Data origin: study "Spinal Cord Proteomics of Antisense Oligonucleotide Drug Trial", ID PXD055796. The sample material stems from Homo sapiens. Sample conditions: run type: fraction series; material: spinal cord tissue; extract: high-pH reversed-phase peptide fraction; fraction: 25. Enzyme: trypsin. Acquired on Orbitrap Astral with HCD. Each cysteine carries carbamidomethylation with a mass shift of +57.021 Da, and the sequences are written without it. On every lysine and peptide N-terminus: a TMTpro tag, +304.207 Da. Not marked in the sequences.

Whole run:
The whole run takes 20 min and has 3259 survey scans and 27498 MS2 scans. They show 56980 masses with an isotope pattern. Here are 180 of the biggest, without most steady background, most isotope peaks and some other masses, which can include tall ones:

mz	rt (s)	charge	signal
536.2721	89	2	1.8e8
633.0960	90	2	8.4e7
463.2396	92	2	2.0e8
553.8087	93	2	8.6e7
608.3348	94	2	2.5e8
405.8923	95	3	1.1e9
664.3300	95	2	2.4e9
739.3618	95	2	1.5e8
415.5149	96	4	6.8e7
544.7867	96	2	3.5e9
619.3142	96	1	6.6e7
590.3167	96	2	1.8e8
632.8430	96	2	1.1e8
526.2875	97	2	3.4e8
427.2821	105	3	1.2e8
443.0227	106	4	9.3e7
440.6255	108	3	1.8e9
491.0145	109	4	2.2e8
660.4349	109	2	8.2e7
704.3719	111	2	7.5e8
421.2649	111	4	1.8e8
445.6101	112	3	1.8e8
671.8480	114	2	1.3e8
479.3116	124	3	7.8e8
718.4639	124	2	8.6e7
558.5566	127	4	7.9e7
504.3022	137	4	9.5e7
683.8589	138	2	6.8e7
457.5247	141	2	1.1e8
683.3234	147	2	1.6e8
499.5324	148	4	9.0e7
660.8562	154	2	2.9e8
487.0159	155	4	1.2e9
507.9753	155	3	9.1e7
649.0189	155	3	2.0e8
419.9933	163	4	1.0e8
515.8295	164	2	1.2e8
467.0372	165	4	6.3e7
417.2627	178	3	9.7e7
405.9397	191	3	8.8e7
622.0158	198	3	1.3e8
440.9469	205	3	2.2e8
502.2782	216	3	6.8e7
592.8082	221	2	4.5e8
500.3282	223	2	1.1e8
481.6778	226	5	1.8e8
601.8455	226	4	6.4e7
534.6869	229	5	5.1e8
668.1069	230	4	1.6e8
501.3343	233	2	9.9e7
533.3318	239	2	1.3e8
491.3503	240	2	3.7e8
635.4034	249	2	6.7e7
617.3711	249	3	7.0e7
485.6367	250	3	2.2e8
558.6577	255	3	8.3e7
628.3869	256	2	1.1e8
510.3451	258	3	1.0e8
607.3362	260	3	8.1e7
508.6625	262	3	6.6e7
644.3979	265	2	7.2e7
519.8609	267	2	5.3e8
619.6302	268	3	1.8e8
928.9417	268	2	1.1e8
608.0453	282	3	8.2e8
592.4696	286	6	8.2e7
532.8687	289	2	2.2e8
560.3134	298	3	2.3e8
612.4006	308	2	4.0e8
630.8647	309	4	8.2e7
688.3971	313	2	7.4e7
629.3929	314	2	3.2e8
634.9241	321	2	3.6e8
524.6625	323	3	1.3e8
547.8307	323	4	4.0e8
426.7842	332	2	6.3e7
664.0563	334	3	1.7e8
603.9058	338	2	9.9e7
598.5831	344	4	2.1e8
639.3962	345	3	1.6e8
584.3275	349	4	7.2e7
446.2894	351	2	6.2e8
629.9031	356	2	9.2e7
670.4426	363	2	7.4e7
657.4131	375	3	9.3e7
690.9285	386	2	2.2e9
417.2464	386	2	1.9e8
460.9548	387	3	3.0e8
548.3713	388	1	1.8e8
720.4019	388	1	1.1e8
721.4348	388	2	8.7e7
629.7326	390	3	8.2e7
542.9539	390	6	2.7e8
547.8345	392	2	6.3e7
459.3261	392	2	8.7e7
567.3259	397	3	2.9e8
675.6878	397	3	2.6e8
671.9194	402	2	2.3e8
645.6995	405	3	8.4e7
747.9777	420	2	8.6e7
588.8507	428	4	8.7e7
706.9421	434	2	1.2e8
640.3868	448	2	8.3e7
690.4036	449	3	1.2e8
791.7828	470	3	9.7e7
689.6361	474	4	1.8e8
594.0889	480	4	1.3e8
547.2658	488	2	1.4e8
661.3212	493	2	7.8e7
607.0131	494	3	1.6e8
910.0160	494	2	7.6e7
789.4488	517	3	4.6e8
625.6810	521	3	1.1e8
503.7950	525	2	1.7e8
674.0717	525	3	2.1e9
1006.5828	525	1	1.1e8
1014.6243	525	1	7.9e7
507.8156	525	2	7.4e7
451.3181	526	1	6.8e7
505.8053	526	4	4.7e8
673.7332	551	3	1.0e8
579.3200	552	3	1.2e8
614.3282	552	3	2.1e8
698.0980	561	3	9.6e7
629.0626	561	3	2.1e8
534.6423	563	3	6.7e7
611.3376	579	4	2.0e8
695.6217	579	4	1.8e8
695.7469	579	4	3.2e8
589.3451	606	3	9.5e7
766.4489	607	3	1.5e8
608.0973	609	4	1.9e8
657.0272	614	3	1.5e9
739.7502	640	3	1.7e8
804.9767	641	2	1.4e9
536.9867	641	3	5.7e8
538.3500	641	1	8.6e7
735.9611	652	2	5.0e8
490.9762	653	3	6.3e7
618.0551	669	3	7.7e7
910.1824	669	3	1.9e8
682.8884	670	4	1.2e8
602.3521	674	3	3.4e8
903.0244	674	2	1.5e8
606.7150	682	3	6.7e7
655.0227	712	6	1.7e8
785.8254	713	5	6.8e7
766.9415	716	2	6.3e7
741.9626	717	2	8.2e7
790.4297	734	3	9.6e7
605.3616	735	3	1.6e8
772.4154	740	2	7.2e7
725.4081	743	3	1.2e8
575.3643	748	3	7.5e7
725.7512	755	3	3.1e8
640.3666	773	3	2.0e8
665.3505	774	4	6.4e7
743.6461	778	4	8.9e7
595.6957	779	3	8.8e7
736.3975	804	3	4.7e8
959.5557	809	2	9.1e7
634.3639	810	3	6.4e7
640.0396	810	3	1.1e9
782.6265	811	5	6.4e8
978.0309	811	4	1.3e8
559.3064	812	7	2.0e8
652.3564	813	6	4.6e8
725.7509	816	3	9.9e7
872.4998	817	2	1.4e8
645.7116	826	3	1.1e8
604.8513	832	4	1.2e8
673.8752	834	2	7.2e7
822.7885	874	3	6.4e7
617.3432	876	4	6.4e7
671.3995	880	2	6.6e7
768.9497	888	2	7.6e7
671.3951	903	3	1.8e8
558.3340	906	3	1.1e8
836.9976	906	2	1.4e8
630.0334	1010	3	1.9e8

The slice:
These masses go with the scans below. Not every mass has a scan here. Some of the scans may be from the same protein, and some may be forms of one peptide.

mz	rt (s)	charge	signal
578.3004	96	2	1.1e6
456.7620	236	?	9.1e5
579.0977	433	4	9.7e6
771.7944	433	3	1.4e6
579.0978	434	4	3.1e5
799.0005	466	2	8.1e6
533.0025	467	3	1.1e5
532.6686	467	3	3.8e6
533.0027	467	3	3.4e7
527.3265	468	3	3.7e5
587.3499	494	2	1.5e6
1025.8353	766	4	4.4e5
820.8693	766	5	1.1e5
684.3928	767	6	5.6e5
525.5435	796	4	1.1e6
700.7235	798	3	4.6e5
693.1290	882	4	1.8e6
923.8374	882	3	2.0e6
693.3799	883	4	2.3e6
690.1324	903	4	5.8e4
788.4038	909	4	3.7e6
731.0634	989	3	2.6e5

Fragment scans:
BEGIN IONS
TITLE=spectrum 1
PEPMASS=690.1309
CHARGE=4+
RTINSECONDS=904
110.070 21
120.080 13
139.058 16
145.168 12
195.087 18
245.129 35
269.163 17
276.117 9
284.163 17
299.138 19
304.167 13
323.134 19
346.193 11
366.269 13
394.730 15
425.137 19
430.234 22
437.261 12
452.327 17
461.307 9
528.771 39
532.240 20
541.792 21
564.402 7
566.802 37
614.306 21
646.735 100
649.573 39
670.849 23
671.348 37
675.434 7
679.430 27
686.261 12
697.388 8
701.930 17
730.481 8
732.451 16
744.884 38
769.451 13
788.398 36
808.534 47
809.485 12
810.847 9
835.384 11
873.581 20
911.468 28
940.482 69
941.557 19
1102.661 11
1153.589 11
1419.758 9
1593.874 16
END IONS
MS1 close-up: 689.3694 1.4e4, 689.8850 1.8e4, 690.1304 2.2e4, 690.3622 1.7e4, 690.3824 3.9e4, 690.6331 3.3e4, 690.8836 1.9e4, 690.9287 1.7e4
What each peak is:
y2 +LK: 564.40
b4: 675.43
b10(2+): 671.35
b11(2+) +F: 744.88
b12(2+) +S: 788.40
b14(2+) +VF: 911.47
internal VFG: 304.17
internal DHGD: 425.14
H immonium: 110.07
F immonium: 120.08
Peptide: TVIGDHGDELFSVFGAPFLK, 90%
Protein: Liver carboxylesterase 1 (CES1, P23141)

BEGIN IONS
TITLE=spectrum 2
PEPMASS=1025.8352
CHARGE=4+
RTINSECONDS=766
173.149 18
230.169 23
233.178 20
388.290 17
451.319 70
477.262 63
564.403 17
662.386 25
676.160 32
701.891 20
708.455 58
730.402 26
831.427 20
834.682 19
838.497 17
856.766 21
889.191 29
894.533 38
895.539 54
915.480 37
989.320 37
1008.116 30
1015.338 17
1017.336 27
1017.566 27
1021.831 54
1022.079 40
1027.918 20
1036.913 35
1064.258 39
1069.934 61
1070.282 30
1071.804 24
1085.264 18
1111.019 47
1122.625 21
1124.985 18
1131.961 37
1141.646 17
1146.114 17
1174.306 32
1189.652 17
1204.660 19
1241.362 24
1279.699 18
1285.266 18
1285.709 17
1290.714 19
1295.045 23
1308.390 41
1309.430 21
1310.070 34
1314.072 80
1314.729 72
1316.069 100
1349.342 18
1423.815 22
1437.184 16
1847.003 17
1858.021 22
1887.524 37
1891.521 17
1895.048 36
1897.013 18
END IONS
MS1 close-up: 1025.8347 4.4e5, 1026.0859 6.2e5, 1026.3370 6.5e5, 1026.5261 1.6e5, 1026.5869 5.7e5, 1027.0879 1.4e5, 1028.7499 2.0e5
What each peak is:
y1 +K: 451.32
y2 +I: 564.40
y4 +GS: 708.46
y5 +W: 894.53
y15(2+): 1285.27
b2 +GD: 477.26
b5 +GPV: 730.40
b7 +QG: 915.48
b9 +II: 1141.65
b16-NH3(2+): 1146.11
Peptide: GDGPVQGIINFEQKESNGPVKVWGSIK, 90%
Protein: Superoxide dismutase [Cu-Zn] (SOD1, P00441)

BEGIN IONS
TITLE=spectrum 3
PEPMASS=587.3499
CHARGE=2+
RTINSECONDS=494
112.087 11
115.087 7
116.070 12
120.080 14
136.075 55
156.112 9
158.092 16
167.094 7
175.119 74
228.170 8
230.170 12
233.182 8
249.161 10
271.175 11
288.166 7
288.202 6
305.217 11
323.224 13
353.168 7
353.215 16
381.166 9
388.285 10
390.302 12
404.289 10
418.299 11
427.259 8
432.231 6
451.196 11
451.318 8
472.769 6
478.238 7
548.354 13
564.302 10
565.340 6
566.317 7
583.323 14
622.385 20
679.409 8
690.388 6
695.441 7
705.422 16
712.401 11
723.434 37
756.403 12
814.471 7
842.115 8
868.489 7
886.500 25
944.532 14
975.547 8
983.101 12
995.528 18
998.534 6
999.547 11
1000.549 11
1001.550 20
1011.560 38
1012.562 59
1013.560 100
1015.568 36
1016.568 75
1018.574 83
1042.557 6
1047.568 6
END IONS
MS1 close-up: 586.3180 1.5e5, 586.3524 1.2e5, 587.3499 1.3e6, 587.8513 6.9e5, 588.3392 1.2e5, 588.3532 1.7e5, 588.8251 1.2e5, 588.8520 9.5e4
What each peak is:
y1 +R: 175.12
y2 +L: 288.20
y6: 756.40
b1 +L: 418.30
b3 +GF: 622.39
b4 +T: 723.43
b5 +Y: 886.50
y1-NH3: 158.09
y2-NH3: 271.18
b4-H2O: 705.42
b5-H2O: 868.49
a1: 390.30
a4: 695.44
R-NH3 immonium: 112.09
F immonium: 120.08
Y immonium: 136.08
Peptide: LGFTYLR, 95%
Protein: Phospholipid-transporting ATPase IH (ATP11A, P98196)

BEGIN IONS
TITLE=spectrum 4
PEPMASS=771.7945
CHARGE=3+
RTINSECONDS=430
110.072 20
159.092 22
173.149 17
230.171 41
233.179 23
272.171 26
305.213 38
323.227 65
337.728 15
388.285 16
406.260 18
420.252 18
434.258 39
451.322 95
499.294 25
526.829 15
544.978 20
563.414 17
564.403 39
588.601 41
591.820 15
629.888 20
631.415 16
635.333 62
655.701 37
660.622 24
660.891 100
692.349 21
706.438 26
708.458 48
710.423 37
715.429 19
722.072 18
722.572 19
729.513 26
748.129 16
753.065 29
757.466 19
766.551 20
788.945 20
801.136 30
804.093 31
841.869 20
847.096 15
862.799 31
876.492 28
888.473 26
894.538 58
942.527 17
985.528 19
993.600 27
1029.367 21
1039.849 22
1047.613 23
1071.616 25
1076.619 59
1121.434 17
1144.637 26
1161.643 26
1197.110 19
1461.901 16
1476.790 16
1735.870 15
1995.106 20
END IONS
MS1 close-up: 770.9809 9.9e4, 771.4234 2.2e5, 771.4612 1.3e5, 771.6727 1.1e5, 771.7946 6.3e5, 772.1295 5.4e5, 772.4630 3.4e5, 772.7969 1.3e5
Relative to scan 2, this peptide measures about 1786.95 Da lighter. Recurring here: scan 2's y1, y2, y4 and y5.
What each peak is:
y1 +K: 451.32
y2 +I: 564.40
y4 +GS: 708.46
y5 +W: 894.54
y6 +V: 993.60
b1 +E: 434.26
b3 +SN: 635.33
b4 +G: 692.35
b6 +PV: 888.47
b7(2+) +K: 660.89
b8(2+) +V: 710.42
a1: 406.26
W immonium: 159.09
intact tag: 305.21
Peptide: ESNGPVKVWGSIK, 99%
Protein: Superoxide dismutase [Cu-Zn] (SOD1, P00441)

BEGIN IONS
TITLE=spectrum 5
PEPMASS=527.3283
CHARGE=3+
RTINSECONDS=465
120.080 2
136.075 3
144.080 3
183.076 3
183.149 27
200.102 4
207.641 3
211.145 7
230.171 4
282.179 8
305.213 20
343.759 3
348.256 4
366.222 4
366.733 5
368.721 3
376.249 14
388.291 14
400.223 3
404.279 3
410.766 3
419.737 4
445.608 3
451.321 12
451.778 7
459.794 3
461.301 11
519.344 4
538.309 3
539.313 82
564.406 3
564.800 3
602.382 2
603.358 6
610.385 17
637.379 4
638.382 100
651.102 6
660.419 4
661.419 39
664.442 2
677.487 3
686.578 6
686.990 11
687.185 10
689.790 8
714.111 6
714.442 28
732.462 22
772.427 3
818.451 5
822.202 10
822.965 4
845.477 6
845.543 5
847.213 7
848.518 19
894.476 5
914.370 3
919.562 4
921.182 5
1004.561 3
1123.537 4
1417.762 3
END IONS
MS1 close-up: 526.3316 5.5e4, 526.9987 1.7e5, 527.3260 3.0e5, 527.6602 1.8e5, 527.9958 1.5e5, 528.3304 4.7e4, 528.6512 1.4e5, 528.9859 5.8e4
What each peak is:
y1 +K: 451.32
y3 +Q(-nh3)V: 661.42
y4 +A: 732.46
y4(2+): 366.73
y5 +I: 845.54
b1 +A: 376.25
b2 +Y: 539.31
b3 +V: 638.38
b5 +PI: 848.52
b6 +A: 919.56
y4-H2O: 714.44
a1: 348.26
a3: 610.39
internal AQ(-nh3): 183.08
internal PI-CO: 183.15
internal PI: 211.15
internal PIA: 282.18
Y immonium: 136.08
intact tag: 305.21
Peptide: AYVPIAQ(-nh3)VK, 75%
Protein: Transmembrane glycoprotein NMB (GPNMB, Q14956), if the peptide is right

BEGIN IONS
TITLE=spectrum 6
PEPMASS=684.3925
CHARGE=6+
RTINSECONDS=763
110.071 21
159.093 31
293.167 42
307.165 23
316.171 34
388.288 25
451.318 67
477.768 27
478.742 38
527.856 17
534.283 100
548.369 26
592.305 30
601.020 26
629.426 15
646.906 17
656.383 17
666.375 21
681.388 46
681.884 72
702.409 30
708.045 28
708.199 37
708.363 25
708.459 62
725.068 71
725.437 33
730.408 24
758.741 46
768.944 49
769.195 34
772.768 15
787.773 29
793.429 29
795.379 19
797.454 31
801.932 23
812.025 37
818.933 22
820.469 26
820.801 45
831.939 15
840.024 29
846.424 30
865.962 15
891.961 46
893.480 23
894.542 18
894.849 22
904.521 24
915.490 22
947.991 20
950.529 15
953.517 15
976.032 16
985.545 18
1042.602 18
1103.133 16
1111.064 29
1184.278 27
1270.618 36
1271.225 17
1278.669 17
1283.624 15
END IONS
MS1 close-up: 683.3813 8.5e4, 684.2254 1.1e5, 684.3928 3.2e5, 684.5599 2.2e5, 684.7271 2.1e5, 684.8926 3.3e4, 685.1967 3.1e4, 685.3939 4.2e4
What each peak is:
y1 +K: 451.32
y4 +GSI: 708.46
y5 +W: 894.54
y10(2+): 840.02
b3 +GDG: 534.28
b5 +PV: 730.41
b7 +QG: 915.49
a5: 702.41
precursor-NH3(6+): 681.39
W immonium: 159.09
Peptide: GDGPVQGIINFEQKESNGPVKVWGSIK at M+1, 80%; or GDGPVQGIINFEQKESN(deam)GPVKVWGSIK, 10%
Protein: Superoxide dismutase [Cu-Zn] (SOD1, P00441)

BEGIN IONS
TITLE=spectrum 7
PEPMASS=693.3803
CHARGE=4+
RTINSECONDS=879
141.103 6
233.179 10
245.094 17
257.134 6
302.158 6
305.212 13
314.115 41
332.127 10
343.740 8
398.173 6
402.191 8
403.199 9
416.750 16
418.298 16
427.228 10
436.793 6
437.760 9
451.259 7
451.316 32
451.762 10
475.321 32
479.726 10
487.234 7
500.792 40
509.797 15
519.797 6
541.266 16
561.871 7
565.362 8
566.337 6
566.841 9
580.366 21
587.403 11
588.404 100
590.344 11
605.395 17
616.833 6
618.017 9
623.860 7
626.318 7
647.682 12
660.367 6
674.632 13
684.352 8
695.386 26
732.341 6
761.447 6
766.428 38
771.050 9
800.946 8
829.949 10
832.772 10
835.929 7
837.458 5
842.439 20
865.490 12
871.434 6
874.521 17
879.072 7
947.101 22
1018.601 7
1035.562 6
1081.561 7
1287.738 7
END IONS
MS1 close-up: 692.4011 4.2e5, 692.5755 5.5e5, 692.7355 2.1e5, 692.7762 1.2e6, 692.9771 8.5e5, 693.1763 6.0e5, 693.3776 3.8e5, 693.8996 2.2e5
What each peak is:
y1 +K: 451.32
y2 +E: 580.37
y3 +D: 695.39
y4 +A: 766.43
y5 +V: 865.49
y7 +SE: 1081.56
b1 +L: 418.30
b2 +G: 475.32
b3 +I: 588.40
b7: 1018.60
internal PM(ox)S-H2O: 314.12
internal PM(ox)S: 332.13
intact tag: 305.21
Peptide: LGIPM(ox)SVLMGANIASEVADEK at M+1, 95%
Protein: Glycerol-3-phosphate dehydrogenase [NAD(+)], cytoplasmic (GPD1, P21695)

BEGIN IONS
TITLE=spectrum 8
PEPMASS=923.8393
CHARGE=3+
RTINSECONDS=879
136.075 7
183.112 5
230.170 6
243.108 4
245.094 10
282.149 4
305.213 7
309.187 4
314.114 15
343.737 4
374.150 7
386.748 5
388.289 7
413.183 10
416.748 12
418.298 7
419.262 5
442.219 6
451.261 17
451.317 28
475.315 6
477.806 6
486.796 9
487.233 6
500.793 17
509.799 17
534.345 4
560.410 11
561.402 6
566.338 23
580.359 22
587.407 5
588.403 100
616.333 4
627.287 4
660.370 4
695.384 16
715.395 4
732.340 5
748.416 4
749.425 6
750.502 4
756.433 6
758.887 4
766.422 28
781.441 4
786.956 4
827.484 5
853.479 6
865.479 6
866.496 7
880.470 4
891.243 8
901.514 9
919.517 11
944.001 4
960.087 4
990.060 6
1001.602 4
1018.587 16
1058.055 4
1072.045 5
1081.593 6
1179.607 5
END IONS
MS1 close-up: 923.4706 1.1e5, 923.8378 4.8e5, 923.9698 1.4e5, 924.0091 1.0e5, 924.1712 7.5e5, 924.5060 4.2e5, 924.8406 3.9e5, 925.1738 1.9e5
What each peak is:
y1 +K: 451.32
y2 +E: 580.36
y3 +D: 695.38
y4 +A: 766.42
b1 +L: 418.30
b2 +G: 475.32
b3 +I: 588.40
b6 +PM(ox)S: 919.52
b7 +V: 1018.59
y4-H2O: 748.42
b6-H2O: 901.51
a3: 560.41
internal GAN: 243.11
internal PM(ox): 245.09
intact tag: 305.21
Peptide: LGIPM(ox)SVLMGANIASEVADEK, 99%
Protein: Glycerol-3-phosphate dehydrogenase [NAD(+)], cytoplasmic (GPD1, P21695)

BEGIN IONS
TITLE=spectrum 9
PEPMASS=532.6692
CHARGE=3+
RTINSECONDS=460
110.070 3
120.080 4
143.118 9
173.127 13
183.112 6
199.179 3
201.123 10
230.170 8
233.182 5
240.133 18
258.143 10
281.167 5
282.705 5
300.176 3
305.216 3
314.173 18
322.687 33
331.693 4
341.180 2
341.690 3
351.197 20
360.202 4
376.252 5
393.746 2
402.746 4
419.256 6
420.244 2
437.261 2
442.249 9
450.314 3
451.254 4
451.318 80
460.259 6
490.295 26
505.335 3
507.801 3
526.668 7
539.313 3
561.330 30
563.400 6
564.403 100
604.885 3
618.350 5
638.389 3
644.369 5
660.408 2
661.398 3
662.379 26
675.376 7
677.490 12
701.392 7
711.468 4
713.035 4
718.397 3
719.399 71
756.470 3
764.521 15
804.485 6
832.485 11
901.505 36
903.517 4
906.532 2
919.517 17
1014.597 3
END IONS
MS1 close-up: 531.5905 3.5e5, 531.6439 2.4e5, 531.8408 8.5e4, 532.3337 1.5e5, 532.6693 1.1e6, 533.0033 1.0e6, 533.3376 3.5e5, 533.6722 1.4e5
What each peak is:
y1 +K: 451.32
y2 +I: 564.40
y2(2+): 282.71
y3 +L: 677.49
y4 +S: 764.52
b1 +A: 376.25
b2 +N: 490.30
b3 +A: 561.33
b4 +T: 662.38
b5 +G: 719.40
b6 +I: 832.49
b7 +S: 919.52
b4-H2O: 644.37
b5-H2O: 701.39
b7-H2O: 901.51
b8-H2O: 1014.60
a6: 804.49
precursor-H2O(3+): 526.67
internal IS-CO: 173.13
internal IS-H2O: 183.11
internal IS: 201.12
internal GIS-H2O: 240.13
internal GIS: 258.14
intact tag: 305.22
Peptide: ANATGISLIK, 99%
Protein: Glycerol-3-phosphate dehydrogenase [NAD(+)], cytoplasmic (GPD1, P21695)

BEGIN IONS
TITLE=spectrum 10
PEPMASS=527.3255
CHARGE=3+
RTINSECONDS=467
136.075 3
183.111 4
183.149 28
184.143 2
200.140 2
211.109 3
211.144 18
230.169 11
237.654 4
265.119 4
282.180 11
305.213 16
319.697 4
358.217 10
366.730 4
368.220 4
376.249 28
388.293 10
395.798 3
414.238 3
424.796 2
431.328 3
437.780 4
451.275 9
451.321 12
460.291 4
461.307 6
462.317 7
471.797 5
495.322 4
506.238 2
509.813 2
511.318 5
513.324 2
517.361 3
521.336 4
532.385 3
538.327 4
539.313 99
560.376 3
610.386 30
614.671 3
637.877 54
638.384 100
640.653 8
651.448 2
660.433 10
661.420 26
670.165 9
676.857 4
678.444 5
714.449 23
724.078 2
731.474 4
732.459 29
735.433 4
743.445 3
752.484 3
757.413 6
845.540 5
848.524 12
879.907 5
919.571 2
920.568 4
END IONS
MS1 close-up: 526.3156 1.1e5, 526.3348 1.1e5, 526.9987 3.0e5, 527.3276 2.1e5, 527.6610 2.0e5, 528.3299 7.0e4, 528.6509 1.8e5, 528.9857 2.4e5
What each peak is:
y1 +K: 451.32
y3 +Q(-nh3)V: 661.42
y4 +A: 732.46
y4(2+): 366.73
y5 +I: 845.54
y6(2+) +P: 471.80
y7(2+) +V: 521.34
b1 +A: 376.25
b2 +Y: 539.31
b3 +V: 638.38
b4 +P: 735.43
b5 +I: 848.52
b6 +A: 919.57
y4-H2O: 714.45
y4-NH3(2+): 358.22
a2: 511.32
a3: 610.39
internal Q(-nh3)V-CO: 183.11
internal PI-CO: 183.15
internal Q(-nh3)V: 211.11
internal PI: 211.14
internal PIA: 282.18
Y immonium: 136.08
intact tag: 305.21
Peptide: AYVPIAQ(-nh3)VK, 40%
Protein: Transmembrane glycoprotein NMB (GPNMB, Q14956), if the peptide is right

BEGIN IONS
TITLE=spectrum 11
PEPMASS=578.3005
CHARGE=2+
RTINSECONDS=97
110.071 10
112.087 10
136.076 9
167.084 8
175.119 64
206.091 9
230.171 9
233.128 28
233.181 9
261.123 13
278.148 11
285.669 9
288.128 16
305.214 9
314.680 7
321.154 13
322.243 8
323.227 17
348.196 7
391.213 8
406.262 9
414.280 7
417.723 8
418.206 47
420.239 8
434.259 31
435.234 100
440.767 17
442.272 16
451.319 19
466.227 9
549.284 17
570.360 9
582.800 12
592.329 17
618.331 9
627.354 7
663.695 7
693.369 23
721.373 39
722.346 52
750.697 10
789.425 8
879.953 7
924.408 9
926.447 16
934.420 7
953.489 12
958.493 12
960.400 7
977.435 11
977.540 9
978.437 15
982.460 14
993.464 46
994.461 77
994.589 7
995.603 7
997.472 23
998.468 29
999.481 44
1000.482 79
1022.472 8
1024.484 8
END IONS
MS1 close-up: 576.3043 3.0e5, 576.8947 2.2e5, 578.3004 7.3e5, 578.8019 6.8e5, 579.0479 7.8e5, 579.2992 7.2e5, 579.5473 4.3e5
What each peak is:
y1 +R: 175.12
y3 +PY: 435.23
y6 +TGE: 722.35
b1 +E: 434.26
b3 +TG: 592.33
b4 +E: 721.37
y2-NH3: 321.15
y3-NH3: 418.21
a1: 406.26
R-NH3 immonium: 112.09
Y immonium: 136.08
intact tag: 305.21
Peptide: ETGEPYR, 65%
Protein: Eukaryotic translation initiation factor 4 gamma 1 (EIF4G1, Q04637), if the peptide is right

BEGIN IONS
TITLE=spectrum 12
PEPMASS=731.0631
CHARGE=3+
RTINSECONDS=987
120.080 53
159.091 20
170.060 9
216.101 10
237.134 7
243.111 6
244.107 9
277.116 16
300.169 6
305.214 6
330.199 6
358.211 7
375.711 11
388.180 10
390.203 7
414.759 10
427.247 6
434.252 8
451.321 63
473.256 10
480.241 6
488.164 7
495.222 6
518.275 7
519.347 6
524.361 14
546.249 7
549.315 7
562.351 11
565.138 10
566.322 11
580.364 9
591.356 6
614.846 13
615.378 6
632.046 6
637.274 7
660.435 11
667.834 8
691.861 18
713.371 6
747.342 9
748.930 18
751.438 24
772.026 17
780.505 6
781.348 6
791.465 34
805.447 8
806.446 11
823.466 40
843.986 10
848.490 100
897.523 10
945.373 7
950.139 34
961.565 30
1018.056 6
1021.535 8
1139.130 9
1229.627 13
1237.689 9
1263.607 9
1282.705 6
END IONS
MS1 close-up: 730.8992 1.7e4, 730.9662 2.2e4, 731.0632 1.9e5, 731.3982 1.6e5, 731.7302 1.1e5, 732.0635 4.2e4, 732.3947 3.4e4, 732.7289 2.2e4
What each peak is:
y1 +K: 451.32
y2 +E: 580.36
y4 +GW: 823.47
b1 +E: 434.25
b3 +LL: 660.44
b4 +M: 791.47
b5 +G: 848.49
b6 +I: 961.57
b8 +FE: 1237.69
y2-H2O: 562.35
y4-H2O: 805.45
y4-NH3: 806.45
y9-H2O(2+): 691.86
a2: 519.35
internal GW: 244.11
internal IFE: 390.20
F immonium: 120.08
W immonium: 159.09
intact tag: 305.21
Peptide: ELLMGIFEMGWEK, 99%
Protein: Probable ATP-dependent RNA helicase DDX6 (DDX6, P26196)

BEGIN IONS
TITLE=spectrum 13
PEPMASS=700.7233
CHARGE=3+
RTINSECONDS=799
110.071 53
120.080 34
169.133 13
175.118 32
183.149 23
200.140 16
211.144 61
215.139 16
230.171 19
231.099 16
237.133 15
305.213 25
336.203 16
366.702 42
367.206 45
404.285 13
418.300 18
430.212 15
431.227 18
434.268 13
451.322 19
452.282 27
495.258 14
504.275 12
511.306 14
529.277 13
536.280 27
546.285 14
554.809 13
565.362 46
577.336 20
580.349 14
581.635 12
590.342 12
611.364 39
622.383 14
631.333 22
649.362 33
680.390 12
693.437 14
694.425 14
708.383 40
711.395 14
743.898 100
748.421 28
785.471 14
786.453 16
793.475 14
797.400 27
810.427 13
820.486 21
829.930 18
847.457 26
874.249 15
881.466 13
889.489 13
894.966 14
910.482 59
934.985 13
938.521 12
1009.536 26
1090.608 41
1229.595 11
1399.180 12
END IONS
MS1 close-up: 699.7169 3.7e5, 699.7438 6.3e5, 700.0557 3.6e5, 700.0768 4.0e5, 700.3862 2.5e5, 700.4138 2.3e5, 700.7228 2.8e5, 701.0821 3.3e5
What each peak is:
y1 +R: 175.12
y5: 611.36
y6 +H: 748.42
y10: 1090.61
b1 +F: 452.28
b4 +TED: 797.40
b5 +L: 910.48
internal VVH: 336.20
H immonium: 110.07
F immonium: 120.08
intact tag: 305.21
Peptide: FTEDLVGSVVHVLSHR at M+1, 90%
Protein: MTOR-associated protein MEAK7 (MEAK7, Q6P9B6)

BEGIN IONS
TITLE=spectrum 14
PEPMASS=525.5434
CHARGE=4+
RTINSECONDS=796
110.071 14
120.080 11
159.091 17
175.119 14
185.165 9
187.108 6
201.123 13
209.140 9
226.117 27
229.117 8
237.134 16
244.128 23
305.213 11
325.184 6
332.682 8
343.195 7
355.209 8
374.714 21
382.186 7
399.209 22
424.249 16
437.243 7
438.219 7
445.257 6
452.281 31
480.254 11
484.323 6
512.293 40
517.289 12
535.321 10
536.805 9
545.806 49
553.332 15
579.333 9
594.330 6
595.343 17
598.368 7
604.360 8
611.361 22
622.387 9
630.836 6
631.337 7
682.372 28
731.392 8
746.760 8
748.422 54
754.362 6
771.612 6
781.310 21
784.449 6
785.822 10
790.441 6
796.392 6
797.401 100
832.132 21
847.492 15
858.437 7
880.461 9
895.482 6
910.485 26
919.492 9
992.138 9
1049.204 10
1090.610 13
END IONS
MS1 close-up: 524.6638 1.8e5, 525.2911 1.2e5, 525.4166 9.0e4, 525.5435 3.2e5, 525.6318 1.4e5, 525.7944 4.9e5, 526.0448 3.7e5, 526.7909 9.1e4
What each peak is:
y1 +R: 175.12
y3 +SH: 399.21
y4 +L: 512.29
y5 +V: 611.36
y6 +H: 748.42
y6(2+): 374.71
y7 +V: 847.49
y7(2+): 424.25
y10 +GSV: 1090.61
y10(2+): 545.81
y11(2+) +V: 595.34
b1 +F: 452.28
b2 +T: 553.33
b3 +E: 682.37
b4 +D: 797.40
b5 +L: 910.49
y3-NH3: 382.19
y5-NH3: 594.33
y6-NH3: 731.39
y10-H2O(2+): 536.81
b2-H2O: 535.32
internal SV: 187.11
internal LS: 201.12
internal VH-CO: 209.14
internal VGS-H2O: 226.12
internal DL: 229.12
internal VH: 237.13
internal VGS: 244.13
internal VGSV: 343.20
H immonium: 110.07
F immonium: 120.08
intact tag: 305.21
Peptide: FTEDLVGSVVHVLSHR, 99%
Protein: MTOR-associated protein MEAK7 (MEAK7, Q6P9B6)

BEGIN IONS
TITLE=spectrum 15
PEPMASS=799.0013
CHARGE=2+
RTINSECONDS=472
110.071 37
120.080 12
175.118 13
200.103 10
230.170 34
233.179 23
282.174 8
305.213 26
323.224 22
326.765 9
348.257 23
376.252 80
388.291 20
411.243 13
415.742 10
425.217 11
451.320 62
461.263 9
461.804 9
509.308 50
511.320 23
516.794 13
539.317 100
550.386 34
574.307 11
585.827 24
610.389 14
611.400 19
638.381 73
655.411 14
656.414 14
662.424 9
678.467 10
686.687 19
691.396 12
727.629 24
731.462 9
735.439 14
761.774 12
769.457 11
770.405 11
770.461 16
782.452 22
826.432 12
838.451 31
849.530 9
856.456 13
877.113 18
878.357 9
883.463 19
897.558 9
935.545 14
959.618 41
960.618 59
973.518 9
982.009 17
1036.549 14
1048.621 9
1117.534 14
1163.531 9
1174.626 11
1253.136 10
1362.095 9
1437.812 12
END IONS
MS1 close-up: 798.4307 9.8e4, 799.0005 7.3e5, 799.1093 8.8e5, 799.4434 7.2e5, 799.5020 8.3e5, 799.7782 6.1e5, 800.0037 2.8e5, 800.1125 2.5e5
What each peak is:
y1 +K: 451.32
y2 +V: 550.39
y6: 959.62
b1 +A: 376.25
b2 +Y: 539.32
b3 +V: 638.38
b4 +P: 735.44
a1: 348.26
a2: 511.32
a3: 610.39
internal PIAQV: 509.31
intact tag: 305.21
Peptide: AYVPIAQVK, 99%
Protein: Transmembrane glycoprotein NMB (GPNMB, Q14956)

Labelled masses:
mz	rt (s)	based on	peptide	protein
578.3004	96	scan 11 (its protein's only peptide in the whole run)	ETGEPYR (uncertain)	EIF4G1, if the peptide is right (rests on one peptide)
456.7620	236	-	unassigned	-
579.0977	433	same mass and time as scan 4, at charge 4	ESNGPVKVWGSIK	SOD1
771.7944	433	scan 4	ESNGPVKVWGSIK	SOD1
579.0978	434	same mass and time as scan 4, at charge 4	ESNGPVKVWGSIK	SOD1
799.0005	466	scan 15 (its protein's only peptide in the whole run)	AYVPIAQVK	GPNMB (rests on one peptide)
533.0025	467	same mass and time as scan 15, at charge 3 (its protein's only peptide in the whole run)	AYVPIAQVK	GPNMB (rests on one peptide)
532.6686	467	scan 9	ANATGISLIK	GPD1
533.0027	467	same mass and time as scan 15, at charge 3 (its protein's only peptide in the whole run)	AYVPIAQVK	GPNMB (rests on one peptide)
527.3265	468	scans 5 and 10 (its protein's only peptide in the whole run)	AYVPIAQ(-nh3)VK (uncertain)	GPNMB, if the peptide is right (rests on one peptide)
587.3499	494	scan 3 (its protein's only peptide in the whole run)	LGFTYLR	ATP11A (rests on one peptide)
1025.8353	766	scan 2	GDGPVQGIINFEQKESNGPVKVWGSIK	SOD1
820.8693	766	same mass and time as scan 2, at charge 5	GDGPVQGIINFEQKESNGPVKVWGSIK	SOD1
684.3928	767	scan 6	GDGPVQGIINFEQKESNGPVKVWGSIK at M+1 (uncertain)	SOD1
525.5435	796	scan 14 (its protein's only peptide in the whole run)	FTEDLVGSVVHVLSHR	MEAK7 (rests on one peptide)
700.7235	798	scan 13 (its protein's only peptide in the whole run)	FTEDLVGSVVHVLSHR at M+1	MEAK7 (rests on one peptide)
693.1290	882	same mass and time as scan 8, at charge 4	LGIPM(ox)SVLMGANIASEVADEK	GPD1
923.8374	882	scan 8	LGIPM(ox)SVLMGANIASEVADEK	GPD1
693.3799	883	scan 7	LGIPM(ox)SVLMGANIASEVADEK at M+1	GPD1
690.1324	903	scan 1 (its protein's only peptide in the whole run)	TVIGDHGDELFSVFGAPFLK	CES1 (rests on one peptide)
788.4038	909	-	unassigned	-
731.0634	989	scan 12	ELLMGIFEMGWEK	DDX6

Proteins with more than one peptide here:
- Scans 2, 4 and 6: 2 peptides of Superoxide dismutase [Cu-Zn] (SOD1, P00441). These scans cover residues 11-37 of its 154 residues.
- Scans 7, 8 and 9: 2 peptides of Glycerol-3-phosphate dehydrogenase [NAD(+)], cytoplasmic (GPD1, P21695). These scans cover residues 111-120 and 140-160 of its 349 residues.